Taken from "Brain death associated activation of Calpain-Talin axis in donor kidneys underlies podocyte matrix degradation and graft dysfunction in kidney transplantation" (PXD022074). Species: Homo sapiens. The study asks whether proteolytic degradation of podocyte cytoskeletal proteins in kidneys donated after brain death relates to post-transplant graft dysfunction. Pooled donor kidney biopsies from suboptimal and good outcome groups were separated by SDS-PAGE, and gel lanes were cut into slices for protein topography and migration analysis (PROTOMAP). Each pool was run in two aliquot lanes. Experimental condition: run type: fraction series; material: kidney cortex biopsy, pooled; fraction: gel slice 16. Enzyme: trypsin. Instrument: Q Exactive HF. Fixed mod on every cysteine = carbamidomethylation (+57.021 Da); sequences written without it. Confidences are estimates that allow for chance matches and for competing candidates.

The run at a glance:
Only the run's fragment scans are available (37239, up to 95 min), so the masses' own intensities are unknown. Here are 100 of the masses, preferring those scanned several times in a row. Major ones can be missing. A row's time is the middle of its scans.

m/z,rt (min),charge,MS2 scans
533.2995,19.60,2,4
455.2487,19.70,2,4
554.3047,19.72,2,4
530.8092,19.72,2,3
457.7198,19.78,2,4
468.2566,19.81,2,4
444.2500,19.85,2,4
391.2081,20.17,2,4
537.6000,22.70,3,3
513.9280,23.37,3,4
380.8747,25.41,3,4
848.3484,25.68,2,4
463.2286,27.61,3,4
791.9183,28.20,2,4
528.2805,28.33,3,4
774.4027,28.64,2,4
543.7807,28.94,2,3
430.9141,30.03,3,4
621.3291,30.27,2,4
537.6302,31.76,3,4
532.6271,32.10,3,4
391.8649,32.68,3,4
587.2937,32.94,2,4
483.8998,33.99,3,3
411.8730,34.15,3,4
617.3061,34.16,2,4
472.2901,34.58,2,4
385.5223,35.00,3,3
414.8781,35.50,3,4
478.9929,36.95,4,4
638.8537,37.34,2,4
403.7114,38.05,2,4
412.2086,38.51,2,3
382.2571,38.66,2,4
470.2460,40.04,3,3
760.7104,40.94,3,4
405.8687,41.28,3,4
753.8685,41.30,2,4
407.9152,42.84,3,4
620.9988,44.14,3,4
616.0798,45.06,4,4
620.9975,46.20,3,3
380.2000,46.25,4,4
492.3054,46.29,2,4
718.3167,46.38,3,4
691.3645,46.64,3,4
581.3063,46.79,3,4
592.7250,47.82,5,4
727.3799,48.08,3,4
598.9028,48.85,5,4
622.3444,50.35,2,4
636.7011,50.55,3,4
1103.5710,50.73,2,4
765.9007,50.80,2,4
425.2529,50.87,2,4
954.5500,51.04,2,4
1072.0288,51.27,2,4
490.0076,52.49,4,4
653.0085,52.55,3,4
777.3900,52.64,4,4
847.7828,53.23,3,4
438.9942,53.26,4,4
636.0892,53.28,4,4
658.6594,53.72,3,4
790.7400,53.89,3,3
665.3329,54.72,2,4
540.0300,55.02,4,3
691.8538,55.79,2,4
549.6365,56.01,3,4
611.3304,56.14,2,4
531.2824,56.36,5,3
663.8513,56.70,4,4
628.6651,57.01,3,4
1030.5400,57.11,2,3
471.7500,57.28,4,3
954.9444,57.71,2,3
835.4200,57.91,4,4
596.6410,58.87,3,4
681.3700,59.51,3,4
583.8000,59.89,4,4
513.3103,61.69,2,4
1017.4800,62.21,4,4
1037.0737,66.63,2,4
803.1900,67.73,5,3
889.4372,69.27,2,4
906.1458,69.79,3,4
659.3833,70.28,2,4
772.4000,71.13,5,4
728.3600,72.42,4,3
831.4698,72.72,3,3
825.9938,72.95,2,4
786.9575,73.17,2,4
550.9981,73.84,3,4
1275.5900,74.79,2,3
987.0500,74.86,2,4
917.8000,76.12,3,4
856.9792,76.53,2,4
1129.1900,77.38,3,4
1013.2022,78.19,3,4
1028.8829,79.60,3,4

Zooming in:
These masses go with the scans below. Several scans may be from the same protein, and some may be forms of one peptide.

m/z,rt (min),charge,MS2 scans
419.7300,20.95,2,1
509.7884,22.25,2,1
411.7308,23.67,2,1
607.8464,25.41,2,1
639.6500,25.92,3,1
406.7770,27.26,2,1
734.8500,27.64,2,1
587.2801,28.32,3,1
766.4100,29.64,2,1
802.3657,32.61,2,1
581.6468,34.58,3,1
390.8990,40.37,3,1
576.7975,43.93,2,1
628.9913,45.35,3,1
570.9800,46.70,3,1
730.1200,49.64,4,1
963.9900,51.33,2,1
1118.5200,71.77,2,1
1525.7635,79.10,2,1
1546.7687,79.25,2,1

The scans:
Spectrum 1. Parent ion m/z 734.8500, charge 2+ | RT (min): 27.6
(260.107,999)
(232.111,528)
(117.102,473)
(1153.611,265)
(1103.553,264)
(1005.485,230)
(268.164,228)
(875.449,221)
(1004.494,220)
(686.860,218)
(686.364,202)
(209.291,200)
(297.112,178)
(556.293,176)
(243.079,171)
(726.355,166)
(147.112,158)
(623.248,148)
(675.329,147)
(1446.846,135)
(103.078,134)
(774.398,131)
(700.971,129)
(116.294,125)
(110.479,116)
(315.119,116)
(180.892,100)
Match: unidentified

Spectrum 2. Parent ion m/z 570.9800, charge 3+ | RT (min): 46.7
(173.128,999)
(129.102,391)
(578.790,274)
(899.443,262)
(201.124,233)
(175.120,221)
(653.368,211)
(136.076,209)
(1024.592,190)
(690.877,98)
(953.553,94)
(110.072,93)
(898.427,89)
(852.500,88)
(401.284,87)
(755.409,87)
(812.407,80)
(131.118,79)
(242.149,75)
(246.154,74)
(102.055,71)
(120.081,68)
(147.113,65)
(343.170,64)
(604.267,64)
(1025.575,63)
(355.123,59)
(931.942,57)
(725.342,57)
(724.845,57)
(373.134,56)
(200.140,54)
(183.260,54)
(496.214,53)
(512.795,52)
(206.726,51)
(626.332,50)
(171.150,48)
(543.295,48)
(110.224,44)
Match: SLEENLATAKHDLLR at M+1
Posterior probability: 99%
Source protein: Leucine zipper transcription factor-like protein 1 (LZTFL1, Q9NQ48)
Interpreted peaks: 173.128 = a2; 201.124 = b2; 175.120 = y1; 653.368 = y5; 1024.592 = y9; 690.877 = y12++; 953.553 = y8; 110.072 = H immonium; 852.500 = y7; 401.284 = y3; 755.409 = y13++; 102.055 = E immonium; 355.123 = int(EEN-H2O); 373.134 = int(EEN); 200.140 = int(AK); 512.795 = y9++

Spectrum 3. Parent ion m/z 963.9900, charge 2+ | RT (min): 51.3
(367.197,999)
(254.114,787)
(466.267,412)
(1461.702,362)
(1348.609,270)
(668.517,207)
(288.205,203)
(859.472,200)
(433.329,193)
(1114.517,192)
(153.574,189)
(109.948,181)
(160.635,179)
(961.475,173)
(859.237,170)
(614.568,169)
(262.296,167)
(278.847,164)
Match: [+42.0106]-PNIVLFSGSSHQDLSQR
Posterior probability: 90%
Source protein: Ribose-phosphate pyrophosphokinase 2 (PRPS2, P11908)
Interpreted peaks: 367.197 = b3; 254.114 = b2; 466.267 = b4; 1461.702 = y13; 1348.609 = y12; 1114.517 = y10

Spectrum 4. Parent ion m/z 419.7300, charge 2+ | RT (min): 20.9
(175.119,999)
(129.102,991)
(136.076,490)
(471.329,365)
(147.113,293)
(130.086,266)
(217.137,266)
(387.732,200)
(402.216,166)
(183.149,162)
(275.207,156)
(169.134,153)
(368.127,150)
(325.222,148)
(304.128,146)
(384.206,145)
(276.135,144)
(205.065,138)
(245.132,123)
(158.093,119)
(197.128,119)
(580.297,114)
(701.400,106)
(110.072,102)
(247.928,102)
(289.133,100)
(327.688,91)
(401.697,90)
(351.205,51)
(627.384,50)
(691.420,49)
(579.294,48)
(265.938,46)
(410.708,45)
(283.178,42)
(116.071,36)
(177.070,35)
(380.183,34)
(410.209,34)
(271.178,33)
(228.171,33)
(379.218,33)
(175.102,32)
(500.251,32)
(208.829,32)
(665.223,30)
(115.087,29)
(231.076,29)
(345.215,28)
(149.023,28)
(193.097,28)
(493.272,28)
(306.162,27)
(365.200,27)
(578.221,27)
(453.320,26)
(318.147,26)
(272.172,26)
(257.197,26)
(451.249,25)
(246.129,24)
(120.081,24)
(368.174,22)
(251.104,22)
Match: M[+15.9949]GYPVKK
Posterior probability: 98%
Source protein: Small ribosomal subunit protein mS35 (MRPS35, P82673)
Interpreted peaks: 129.102 = y1-H2O; 136.076 = Y immonium; 471.329 = y4; 147.113 = y1; 130.086 = y1-NH3; 387.732 = precursor-CH4SO++; 275.207 = y2; 368.127 = b3; 325.222 = int(PVK); 304.128 = b3-CH4SO; 205.065 = b2; 691.420 = y6; 177.070 = a2; 500.251 = b5-CH4SO; 453.320 = y4-H2O; 318.147 = int(GYP); 257.197 = y2-H2O

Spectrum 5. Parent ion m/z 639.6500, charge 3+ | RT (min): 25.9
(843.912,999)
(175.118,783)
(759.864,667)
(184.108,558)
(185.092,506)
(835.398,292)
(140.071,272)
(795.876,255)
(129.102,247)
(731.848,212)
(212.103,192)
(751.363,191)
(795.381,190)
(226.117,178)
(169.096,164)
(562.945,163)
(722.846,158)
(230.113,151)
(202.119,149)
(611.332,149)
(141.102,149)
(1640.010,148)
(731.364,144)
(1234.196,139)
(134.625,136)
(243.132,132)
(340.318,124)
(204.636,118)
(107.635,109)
Match: QTPAGPETEEEPYRRR at M+1
Posterior probability: 90%
Source protein: Metaxin-1 (MTX1, Q13505)
Interpreted peaks: 843.912 = y14++; 175.118 = y1; 759.864 = y12++; 835.398 = y14-NH3++; 795.876 = y13++ iso1; 212.103 = b2-H2O; 751.363 = y12-NH3++; 795.381 = y13++; 226.117 = int(PAG); 169.096 = int(PA); 562.945 = y14+++; 722.846 = y11-NH3++; 230.113 = b2; 202.119 = a2; 141.102 = int(PA-CO); 731.364 = y11++

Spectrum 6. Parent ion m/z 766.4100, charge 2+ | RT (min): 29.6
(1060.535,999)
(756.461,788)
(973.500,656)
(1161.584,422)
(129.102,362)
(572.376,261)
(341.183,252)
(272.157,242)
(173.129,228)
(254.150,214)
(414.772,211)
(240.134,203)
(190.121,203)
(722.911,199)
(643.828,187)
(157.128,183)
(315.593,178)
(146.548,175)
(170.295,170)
Match: IGTVTSGCPSPSLKK
Posterior probability: 90%
Source protein: Aminomethyltransferase, mitochondrial (AMT, P48728)
Interpreted peaks: 1060.535 = y10; 756.461 = y7; 973.500 = y9; 1161.584 = y11; 129.102 = y1-H2O; 572.376 = y5; 272.157 = b3; 254.150 = b3-H2O

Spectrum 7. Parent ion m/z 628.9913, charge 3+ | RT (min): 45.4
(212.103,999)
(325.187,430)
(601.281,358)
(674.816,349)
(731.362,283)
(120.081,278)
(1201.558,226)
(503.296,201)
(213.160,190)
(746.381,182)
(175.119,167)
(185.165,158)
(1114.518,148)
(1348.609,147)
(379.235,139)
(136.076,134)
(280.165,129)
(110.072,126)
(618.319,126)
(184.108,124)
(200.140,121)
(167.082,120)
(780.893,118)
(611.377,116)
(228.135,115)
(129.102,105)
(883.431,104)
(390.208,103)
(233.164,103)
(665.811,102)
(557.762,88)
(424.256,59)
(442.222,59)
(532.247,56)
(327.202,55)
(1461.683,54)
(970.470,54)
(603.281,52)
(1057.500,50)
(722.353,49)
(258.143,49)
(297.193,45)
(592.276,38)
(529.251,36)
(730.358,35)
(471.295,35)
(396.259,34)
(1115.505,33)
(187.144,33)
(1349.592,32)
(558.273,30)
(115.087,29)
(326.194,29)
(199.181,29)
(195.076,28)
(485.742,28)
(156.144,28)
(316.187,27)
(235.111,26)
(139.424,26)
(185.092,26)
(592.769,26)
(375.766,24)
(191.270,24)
Compared with scan 3, this peptide measures about 42.01 Da lighter. Recurring here: scan 3's y10, y12 and y13. Moved by the same mass: scan 3's b2 to 212.103, b3 to 325.187, b4 to 424.256.
Match: PNIVLFSGSSHQDLSQR
Posterior probability: 99%
Source protein: Ribose-phosphate pyrophosphokinase 2 (PRPS2, P11908)
Interpreted peaks: 212.103 = b2; 325.187 = b3; 601.281 = y11++; 674.816 = y12++; 731.362 = y13++; 120.081 = F immonium; 1201.558 = y11; 503.296 = y4; 213.160 = int(IV); 746.381 = y6; 175.119 = y1; 185.165 = int(IV-CO); 1114.518 = y10; 1348.609 = y12; 110.072 = H immonium; 618.319 = y5; 184.108 = a2; 200.140 = int(NI-CO); 780.893 = y14++; 228.135 = int(NI); 883.431 = y7; 390.208 = y3; 665.811 = y12-H2O++; 557.762 = y10++; 424.256 = b4; 442.222 = y7++; 327.202 = int(NIV); 1461.683 = y13; 970.470 = y8; 1057.500 = y9; 722.353 = y13-H2O++; 297.193 = a3; 592.276 = y11-H2O++; 529.251 = y9++; 396.259 = a4; 195.076 = b2-NH3; 485.742 = y8++; 592.769 = y11-NH3++

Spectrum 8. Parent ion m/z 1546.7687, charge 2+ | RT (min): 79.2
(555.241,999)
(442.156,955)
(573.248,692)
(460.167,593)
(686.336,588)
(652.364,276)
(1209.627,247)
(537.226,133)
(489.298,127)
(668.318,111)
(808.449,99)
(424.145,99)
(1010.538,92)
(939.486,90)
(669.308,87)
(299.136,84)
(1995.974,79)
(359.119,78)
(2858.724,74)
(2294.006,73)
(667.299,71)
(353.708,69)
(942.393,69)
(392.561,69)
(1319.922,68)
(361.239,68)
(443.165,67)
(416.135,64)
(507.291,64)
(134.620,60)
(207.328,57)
Match: [+42.0106]-DSNTILLPSNPGDVTSMVAQAMGVYGALTK
Posterior probability: 40%
Source protein: Stomatin-like protein 2, mitochondrial (STOML2, Q9UJZ1), if the peptide is right
Interpreted peaks: 555.241 = b5-H2O; 442.156 = b4-H2O; 573.248 = b5; 460.167 = b4; 686.336 = b6; 652.364 = y6; 1209.627 = y12; 489.298 = y5; 668.318 = b6-H2O; 808.449 = y8; 1010.538 = y10; 939.486 = y9; 669.308 = b6-NH3; 1995.974 = y20; 359.119 = b3; 361.239 = y3

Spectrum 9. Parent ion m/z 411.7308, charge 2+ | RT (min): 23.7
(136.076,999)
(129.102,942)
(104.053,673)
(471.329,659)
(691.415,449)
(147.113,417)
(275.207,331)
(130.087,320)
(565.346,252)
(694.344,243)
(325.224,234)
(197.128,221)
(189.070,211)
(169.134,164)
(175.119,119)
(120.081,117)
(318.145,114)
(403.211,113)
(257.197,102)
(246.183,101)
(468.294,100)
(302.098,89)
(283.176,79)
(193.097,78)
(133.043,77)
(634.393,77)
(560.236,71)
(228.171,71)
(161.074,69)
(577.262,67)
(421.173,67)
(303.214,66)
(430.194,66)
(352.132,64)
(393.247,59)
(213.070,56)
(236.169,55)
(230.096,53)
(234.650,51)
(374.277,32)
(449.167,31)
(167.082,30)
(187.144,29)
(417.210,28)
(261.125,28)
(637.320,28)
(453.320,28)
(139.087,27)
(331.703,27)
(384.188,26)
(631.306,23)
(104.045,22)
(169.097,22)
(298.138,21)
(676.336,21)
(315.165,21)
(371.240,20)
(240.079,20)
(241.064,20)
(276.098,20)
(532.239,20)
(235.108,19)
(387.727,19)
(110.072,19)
Relative to scan 4, this peptide measures about 16.00 Da lighter. The peaks in common include that scan's y1, y2, y4 and y6. Moved by the same mass: scan 4's b2 to 189.070, b3 to 352.132.
Match: MGYPVKK
Posterior probability: 99%
Source protein: Small ribosomal subunit protein mS35 (MRPS35, P82673)
Interpreted peaks: 136.076 = Y immonium; 129.102 = y1-H2O; 104.053 = M immonium; 471.329 = y4; 691.415 = y6; 147.113 = y1; 275.207 = y2; 130.087 = y1-NH3; 325.224 = int(PVK); 197.128 = int(PV); 189.070 = b2; 169.134 = int(PV-CO); 318.145 = int(GYP); 257.197 = y2-H2O; 634.393 = y5; 228.171 = int(VK); 161.074 = a2; 352.132 = b3; 236.169 = y4++; 374.277 = y3; 417.210 = int(GYPV); 261.125 = int(YP); 453.320 = y4-H2O
Likely also present: KGEDFVK [z=2] - 246.183 = y2; 315.165 = b3; 393.247 = y3; 430.194 = b4; 577.262 = b5; 637.320 = y5; 694.344 = y6

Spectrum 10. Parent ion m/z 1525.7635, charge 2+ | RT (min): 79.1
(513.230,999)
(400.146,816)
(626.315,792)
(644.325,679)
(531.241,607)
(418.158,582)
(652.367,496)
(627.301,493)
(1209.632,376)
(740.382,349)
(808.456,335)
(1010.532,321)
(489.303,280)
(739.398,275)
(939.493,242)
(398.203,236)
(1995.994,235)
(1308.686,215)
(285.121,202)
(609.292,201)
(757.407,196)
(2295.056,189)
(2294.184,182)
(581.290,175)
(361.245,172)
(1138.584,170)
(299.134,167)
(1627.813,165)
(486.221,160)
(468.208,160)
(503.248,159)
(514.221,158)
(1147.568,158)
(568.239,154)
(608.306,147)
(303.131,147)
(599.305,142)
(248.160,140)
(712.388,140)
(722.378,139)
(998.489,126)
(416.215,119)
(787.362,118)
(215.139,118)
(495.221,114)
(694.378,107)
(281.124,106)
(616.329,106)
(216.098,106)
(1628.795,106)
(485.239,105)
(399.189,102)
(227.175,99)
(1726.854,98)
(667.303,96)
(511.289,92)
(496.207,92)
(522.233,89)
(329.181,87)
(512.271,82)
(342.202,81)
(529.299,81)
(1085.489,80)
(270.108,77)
Match: DSNTILLPSNPGDVTSMVAQAMGVYGALTK
Posterior probability: 99%
Source protein: Stomatin-like protein 2, mitochondrial (STOML2, Q9UJZ1)
Interpreted peaks: 513.230 = b5-H2O; 400.146 = b4-H2O; 626.315 = b6-H2O; 644.325 = b6; 531.241 = b5; 418.158 = b4; 652.367 = y6; 627.301 = b6-NH3; 740.382 = b7-NH3; 808.456 = y8; 1010.532 = y10; 489.303 = y5; 739.398 = b7-H2O; 939.493 = y9; 1995.994 = y20; 1308.686 = y13; 285.121 = int(SNT-H2O); 757.407 = b7; 361.245 = y3; 1138.584 = y11; 299.134 = int(PSN); 1627.813 = y16; 503.248 = a5; 514.221 = b5-NH3; 1147.568 = y23++; 568.239 = int(PSNPGD); 303.131 = int(SNT); 248.160 = y2; 998.489 = y20++; 416.215 = int(SNTI); 215.139 = int(TI); 281.124 = int(PSN-H2O); 616.329 = a6; 216.098 = int(NT); 227.175 = int(IL); 329.181 = int(NTI); 270.108 = int(PGD)

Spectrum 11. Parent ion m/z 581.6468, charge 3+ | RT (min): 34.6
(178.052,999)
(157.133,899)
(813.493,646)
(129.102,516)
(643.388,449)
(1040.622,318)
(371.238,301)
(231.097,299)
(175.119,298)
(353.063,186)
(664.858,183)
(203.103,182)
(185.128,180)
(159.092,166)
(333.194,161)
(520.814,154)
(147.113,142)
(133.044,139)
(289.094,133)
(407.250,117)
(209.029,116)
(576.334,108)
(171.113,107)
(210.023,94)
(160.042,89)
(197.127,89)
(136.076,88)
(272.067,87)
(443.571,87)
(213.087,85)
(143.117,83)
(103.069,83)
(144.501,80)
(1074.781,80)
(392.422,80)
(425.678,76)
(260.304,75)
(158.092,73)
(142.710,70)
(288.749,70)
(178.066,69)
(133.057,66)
Match: ALTECQGAVGLGSKPVR
Posterior probability: 90%
Source protein: tRNA selenocysteine 1-associated protein 1 (TRNAU1AP, Q9NX07)
Interpreted peaks: 157.133 = a2; 813.493 = y8; 643.388 = y6; 1040.622 = y11; 371.238 = y3; 231.097 = int(TE); 175.119 = y1; 664.858 = y13++; 203.103 = int(TE-CO); 185.128 = b2; 520.814 = y11++; 133.044 = C(cam) immonium; 289.094 = int(CQ); 407.250 = y8++; 576.334 = y12-NH3++; 171.113 = int(AV); 197.127 = int(PV); 213.087 = int(TE-H2O); 143.117 = int(AV-CO); 158.092 = y1-NH3

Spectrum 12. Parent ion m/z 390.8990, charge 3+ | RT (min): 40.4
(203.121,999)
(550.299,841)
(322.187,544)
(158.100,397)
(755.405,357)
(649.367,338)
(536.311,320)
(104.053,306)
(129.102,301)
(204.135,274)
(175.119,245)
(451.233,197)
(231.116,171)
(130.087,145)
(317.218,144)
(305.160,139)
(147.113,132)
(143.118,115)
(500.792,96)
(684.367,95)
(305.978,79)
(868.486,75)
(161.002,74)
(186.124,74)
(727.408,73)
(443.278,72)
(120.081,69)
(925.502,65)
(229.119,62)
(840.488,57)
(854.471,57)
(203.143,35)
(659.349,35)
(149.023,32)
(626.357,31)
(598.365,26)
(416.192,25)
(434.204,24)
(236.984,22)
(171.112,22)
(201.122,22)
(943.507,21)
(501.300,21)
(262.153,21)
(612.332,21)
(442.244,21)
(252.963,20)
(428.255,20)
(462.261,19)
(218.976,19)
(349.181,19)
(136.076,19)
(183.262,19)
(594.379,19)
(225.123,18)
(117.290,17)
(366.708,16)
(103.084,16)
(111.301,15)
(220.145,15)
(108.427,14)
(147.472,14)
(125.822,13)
Match: VADRLGLELGK
Posterior probability: 99%
Source protein: Ribose-phosphate pyrophosphokinase 2 (PRPS2, P11908)
Interpreted peaks: 536.311 = y10++; 129.102 = y1-H2O; 204.135 = y2; 130.087 = y1-NH3; 317.218 = y3; 147.113 = y1; 143.118 = a2; 500.792 = y9++; 186.124 = y2-H2O; 443.278 = y8++; 854.471 = b8; 171.112 = b2; 442.244 = b4; 428.255 = y4-H2O

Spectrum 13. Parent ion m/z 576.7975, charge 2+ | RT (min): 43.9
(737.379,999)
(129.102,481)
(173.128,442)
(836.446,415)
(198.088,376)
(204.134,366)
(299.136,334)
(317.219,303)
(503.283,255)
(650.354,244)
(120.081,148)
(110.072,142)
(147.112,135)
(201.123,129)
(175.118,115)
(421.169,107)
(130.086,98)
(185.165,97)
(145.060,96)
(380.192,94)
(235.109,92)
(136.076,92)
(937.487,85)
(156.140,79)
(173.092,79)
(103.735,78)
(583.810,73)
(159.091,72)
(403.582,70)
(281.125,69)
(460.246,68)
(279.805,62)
Match: GSATVSFGELGK
Posterior probability: 99%
Source protein: Arginine-hydroxylase NDUFAF5, mitochondrial (NDUFAF5, Q5TEU4)
Interpreted peaks: 737.379 = y7; 129.102 = y1-H2O; 173.128 = int(TV-CO); 836.446 = y8; 198.088 = b3-H2O; 204.134 = y2; 299.136 = b4-H2O; 317.219 = y3; 503.283 = y5; 650.354 = y6; 120.081 = F immonium; 147.112 = y1; 201.123 = int(TV); 421.169 = int(SFGE); 130.086 = y1-NH3; 145.060 = b2; 235.109 = int(SF); 937.487 = y9; 173.092 = int(AT); 460.246 = y9-H2O++

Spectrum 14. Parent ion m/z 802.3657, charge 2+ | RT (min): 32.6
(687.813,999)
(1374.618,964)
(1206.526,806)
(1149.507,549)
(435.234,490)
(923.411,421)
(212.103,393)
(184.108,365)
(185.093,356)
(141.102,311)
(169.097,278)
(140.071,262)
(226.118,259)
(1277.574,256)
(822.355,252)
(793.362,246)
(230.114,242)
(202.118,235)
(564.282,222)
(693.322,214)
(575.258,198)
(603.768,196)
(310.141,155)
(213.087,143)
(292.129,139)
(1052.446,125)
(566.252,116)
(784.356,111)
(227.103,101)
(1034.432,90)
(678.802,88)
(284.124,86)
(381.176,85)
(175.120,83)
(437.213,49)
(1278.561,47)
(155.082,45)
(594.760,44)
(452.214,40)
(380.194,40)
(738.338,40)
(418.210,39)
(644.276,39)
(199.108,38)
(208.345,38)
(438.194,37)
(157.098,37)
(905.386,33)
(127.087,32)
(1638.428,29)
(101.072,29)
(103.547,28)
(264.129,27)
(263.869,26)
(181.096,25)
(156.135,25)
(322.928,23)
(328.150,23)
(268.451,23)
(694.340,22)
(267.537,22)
Match: QTPAGPETEEEPYR
Posterior probability: 99%
Source protein: Metaxin-1 (MTX1, Q13505)
Interpreted peaks: 687.813 = y12++; 1374.618 = y12; 1206.526 = y10; 1149.507 = y9; 435.234 = y3; 923.411 = y7; 212.103 = b2-H2O; 141.102 = int(PA-CO); 169.097 = int(PA); 226.118 = int(PAG); 1277.574 = y11; 793.362 = precursor-H2O++; 230.114 = b2; 202.118 = a2; 564.282 = y4; 693.322 = y5; 575.258 = y9++; 603.768 = y10++; 310.141 = b3-NH3; 213.087 = b2-NH3; 1052.446 = y8; 566.252 = y9-H2O++; 227.103 = int(PE); 678.802 = y12-H2O++; 284.124 = int(GPE); 381.176 = b4-NH3; 175.120 = y1; 437.213 = b5-H2O; 155.082 = int(GP); 594.760 = y10-H2O++; 452.214 = int(PAGPE); 380.194 = b4-H2O; 738.338 = y13++; 418.210 = y3-NH3; 199.108 = int(TP); 438.194 = b5-NH3; 127.087 = int(GP-CO); 101.072 = a1; 181.096 = int(TP-H2O); 328.150 = int(PET)

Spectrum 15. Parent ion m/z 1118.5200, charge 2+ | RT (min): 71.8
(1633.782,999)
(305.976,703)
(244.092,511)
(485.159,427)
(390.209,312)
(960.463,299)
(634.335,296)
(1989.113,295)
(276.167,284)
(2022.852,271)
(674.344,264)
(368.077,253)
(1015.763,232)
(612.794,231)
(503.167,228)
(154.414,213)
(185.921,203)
Match: NEDGSVPATYQIYYMIGWK at M+1
Posterior probability: 90%
Source protein: Arginine-hydroxylase NDUFAF5, mitochondrial (NDUFAF5, Q5TEU4)
Interpreted peaks: 1633.782 = y13; 244.092 = b2; 485.159 = b5-H2O; 390.209 = y3; 960.463 = y7; 634.335 = y5; 674.344 = int(PATYQI); 503.167 = b5

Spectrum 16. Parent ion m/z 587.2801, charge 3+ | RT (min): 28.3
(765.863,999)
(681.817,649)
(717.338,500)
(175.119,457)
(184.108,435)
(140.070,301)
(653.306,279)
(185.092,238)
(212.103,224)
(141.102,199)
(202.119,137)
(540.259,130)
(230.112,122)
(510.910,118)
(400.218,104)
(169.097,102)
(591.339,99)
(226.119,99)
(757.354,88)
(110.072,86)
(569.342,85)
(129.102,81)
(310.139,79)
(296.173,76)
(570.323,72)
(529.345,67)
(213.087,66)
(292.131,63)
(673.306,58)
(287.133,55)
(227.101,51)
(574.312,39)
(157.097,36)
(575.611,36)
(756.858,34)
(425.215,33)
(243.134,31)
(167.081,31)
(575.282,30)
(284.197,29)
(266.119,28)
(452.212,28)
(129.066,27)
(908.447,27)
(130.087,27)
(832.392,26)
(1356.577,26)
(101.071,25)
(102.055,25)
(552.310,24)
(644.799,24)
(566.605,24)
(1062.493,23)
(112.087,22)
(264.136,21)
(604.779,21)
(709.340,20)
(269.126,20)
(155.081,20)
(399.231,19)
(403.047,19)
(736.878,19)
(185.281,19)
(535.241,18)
Compared with scan 14, this peptide measures about 156.10 Da heavier. Shared peaks include that scan's b2 and y1. Shifted by that mass, divided by the ion's charge: scan 14's y3 to 591.339 (y4 here), y9++ to 653.306 (y10++ here), y10++ to 681.817 (y11++ here), y12++ to 765.863 (y13++ here).
Match: QTPAGPETEEEPYRR
Posterior probability: 99%
Source protein: Metaxin-1 (MTX1, Q13505)
Interpreted peaks: 765.863 = y13++; 681.817 = y11++; 717.338 = y12++; 175.119 = y1; 653.306 = y10++; 212.103 = b2-H2O; 141.102 = int(PA-CO); 202.119 = a2; 540.259 = y8++; 230.112 = b2; 510.910 = y13+++; 169.097 = int(PA); 591.339 = y4; 226.119 = int(PAG); 757.354 = y13-NH3++; 310.139 = b3-NH3; 296.173 = y4++; 213.087 = b2-NH3; 673.306 = y11-NH3++; 227.101 = int(PE); 574.312 = y4-NH3; 756.858 = y13-H2O++; 425.215 = y6++; 452.212 = int(PAGPE); 129.066 = int(AG); 832.392 = y6-NH3; 101.071 = a1; 102.055 = E immonium; 644.799 = y10-NH3++; 1062.493 = y8-NH3; 112.087 = R-NH3 immonium; 604.779 = y9++; 155.081 = int(GP)

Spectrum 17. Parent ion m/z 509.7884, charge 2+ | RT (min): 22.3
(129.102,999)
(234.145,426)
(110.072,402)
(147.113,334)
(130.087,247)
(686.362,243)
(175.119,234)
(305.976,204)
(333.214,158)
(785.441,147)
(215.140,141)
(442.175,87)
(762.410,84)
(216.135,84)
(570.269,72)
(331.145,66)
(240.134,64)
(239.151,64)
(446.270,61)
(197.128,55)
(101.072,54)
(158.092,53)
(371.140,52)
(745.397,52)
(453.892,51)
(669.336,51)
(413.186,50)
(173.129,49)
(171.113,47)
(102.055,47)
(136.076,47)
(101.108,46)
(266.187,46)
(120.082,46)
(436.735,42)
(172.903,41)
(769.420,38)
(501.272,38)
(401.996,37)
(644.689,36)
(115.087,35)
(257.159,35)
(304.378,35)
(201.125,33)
Match: KQQMAVVSK
Posterior probability: 98%
Source protein: Aminomethyltransferase, mitochondrial (AMT, P48728)
Interpreted peaks: 129.102 = y1-H2O; 234.145 = y2; 147.113 = y1; 130.087 = y1-NH3; 686.362 = b6; 333.214 = y3; 785.441 = b7; 762.410 = y7; 216.135 = y2-H2O; 570.269 = b5-NH3; 331.145 = int(QMA); 240.134 = b2-NH3; 239.151 = b2-H2O; 101.072 = Q immonium; 745.397 = y7-NH3; 669.336 = b6-NH3; 171.113 = int(AV); 101.108 = a1; 436.735 = b8++; 501.272 = precursor-NH3++; 257.159 = b2

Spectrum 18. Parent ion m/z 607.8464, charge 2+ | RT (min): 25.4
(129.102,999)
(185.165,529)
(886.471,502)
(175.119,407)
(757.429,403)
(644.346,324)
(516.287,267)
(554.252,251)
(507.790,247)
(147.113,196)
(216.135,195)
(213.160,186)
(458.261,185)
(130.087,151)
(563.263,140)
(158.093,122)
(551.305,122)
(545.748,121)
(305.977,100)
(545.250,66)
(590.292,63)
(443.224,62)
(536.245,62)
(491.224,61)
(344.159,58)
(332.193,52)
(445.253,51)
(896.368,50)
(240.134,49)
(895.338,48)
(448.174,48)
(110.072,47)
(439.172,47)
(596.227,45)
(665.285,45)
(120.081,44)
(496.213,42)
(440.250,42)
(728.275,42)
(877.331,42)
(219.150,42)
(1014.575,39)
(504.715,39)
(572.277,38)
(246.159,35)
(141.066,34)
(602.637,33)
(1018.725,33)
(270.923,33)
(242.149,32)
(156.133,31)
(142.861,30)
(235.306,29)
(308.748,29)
Match: LSKELQAAQAR
Posterior probability: 99%
Source protein: Apolipoprotein E (APOE, P02649)
Interpreted peaks: 886.471 = y8; 175.119 = y1; 757.429 = y7; 644.346 = y6; 516.287 = y5; 507.790 = y9++; 458.261 = b4; 158.093 = y1-NH3; 551.305 = y10++; 445.253 = y4; 440.250 = b4-H2O; 1014.575 = y9; 246.159 = y2

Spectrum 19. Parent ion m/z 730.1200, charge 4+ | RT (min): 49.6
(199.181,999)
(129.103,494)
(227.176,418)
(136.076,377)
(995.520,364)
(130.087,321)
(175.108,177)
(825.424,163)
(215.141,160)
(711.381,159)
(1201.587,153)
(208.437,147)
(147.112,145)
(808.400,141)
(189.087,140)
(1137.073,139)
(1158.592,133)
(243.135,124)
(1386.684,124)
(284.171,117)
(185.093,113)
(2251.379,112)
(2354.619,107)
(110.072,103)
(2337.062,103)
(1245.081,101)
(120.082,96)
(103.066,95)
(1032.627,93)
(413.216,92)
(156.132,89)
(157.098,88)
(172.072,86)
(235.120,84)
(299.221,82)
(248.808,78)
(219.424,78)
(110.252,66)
Match: ILTTSEDSN[+0.9840]AQEIKDIYGLNGQIEHK
Posterior probability: 45%
Alternative assignments: ILTTSEDSNAQEIKDIYGLNGQIEHK at M+1, probability 30%; ILTTSEDSNAQ[+0.9840]EIKDIYGLNGQIEHK, probability 10%
Source protein: Lipid droplet-associated hydrolase (LDAH, Q9H6V9)
Interpreted peaks, taking the likeliest candidate: 199.181 = a2; 129.103 = y1-H2O; 227.176 = b2; 136.076 = Y immonium; 995.520 = y9; 130.087 = y1-NH3; 825.424 = y7; 215.141 = int(LT); 711.381 = y6; 1201.587 = y21++; 147.112 = y1; 808.400 = y7-NH3; 189.087 = int(TS); 1137.073 = y20++; 1158.592 = y10; 243.135 = int(EI); 1386.684 = y12; 284.171 = y2; 110.072 = H immonium; 1245.081 = y22++; 413.216 = y3; 172.072 = int(NG)

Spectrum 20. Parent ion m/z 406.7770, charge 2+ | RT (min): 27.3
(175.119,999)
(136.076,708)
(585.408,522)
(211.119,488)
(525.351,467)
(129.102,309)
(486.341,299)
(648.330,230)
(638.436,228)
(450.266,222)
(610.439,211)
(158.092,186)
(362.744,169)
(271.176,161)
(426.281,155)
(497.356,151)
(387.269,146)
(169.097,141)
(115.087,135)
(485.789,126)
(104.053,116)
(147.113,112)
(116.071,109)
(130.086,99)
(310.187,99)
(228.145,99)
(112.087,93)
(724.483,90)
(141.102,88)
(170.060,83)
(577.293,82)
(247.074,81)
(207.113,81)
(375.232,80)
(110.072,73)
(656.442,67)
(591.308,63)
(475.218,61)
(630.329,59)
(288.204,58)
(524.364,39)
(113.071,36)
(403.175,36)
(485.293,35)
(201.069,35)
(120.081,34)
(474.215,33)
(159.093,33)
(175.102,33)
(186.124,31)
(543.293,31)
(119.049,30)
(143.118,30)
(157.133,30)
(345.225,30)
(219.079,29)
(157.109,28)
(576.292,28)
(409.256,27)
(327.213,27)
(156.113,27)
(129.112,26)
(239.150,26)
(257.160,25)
Match: ARVVVLR
Posterior probability: 99%
Source protein: Small ribosomal subunit protein mS35 (MRPS35, P82673)
Interpreted peaks: 175.119 = y1; 585.408 = y5; 211.119 = b2-NH3; 525.351 = b5; 486.341 = y4; 638.436 = b6; 610.439 = a6; 158.092 = y1-NH3; 362.744 = y6-NH3++; 271.176 = y2-NH3; 426.281 = b4; 497.356 = a5; 387.269 = y3; 310.187 = b3-NH3; 228.145 = b2; 112.087 = R-NH3 immonium; 724.483 = y6-NH3; 288.204 = y2; 157.109 = y1-H2O; 409.256 = b4-NH3; 327.213 = b3; 129.112 = R immonium

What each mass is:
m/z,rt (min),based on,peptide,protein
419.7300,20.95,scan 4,M[+15.9949]GYPVKK,MRPS35
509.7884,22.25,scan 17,KQQMAVVSK,AMT
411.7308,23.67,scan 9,MGYPVKK,MRPS35
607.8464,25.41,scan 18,LSKELQAAQAR,APOE
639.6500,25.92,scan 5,QTPAGPETEEEPYRRR at M+1,MTX1
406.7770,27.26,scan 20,ARVVVLR,MRPS35
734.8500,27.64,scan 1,unknown,-
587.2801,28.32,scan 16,QTPAGPETEEEPYRR,MTX1
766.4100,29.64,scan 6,IGTVTSGCPSPSLKK,AMT
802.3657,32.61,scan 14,QTPAGPETEEEPYR,MTX1
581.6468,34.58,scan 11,ALTECQGAVGLGSKPVR,TRNAU1AP
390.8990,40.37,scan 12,VADRLGLELGK,PRPS2
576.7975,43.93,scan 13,GSATVSFGELGK,NDUFAF5
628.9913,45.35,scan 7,PNIVLFSGSSHQDLSQR,PRPS2
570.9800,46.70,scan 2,SLEENLATAKHDLLR at M+1,LZTFL1
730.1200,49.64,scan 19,ILTTSEDSN[+0.9840]AQEIKDIYGLNGQIEHK (modification uncertain),LDAH
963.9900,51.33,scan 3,[+42.0106]-PNIVLFSGSSHQDLSQR,PRPS2
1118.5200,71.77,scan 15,NEDGSVPATYQIYYMIGWK at M+1,NDUFAF5
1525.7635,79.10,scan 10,DSNTILLPSNPGDVTSMVAQAMGVYGALTK,STOML2
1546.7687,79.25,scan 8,[+42.0106]-DSNTILLPSNPGDVTSMVAQAMGVYGALTK (only a guess),"STOML2, if the peptide is right"

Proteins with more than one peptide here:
- Scans 3, 7 and 12: 2 peptides of Ribose-phosphate pyrophosphokinase 2 (PRPS2, P11908). These scans cover residues 2-29 of its 318 residues.
- Scans 4, 9 and 20: 2 peptides of Small ribosomal subunit protein mS35 (MRPS35, P82673). These scans cover residues 87-93 and 168-174 of its 323 residues.
- Scans 5, 14 and 16: 3 peptides of Metaxin-1 (MTX1, Q13505). These scans cover residues 403-418 of its 466 residues.
- Scans 6 and 17: 2 peptides of Aminomethyltransferase, mitochondrial (AMT, P48728). These scans cover residues 344-358 and 383-391 of its 403 residues.
- Scans 13 and 15: 2 peptides of Arginine-hydroxylase NDUFAF5, mitochondrial (NDUFAF5, Q5TEU4). These scans cover residues 292-310 and 322-333 of its 345 residues.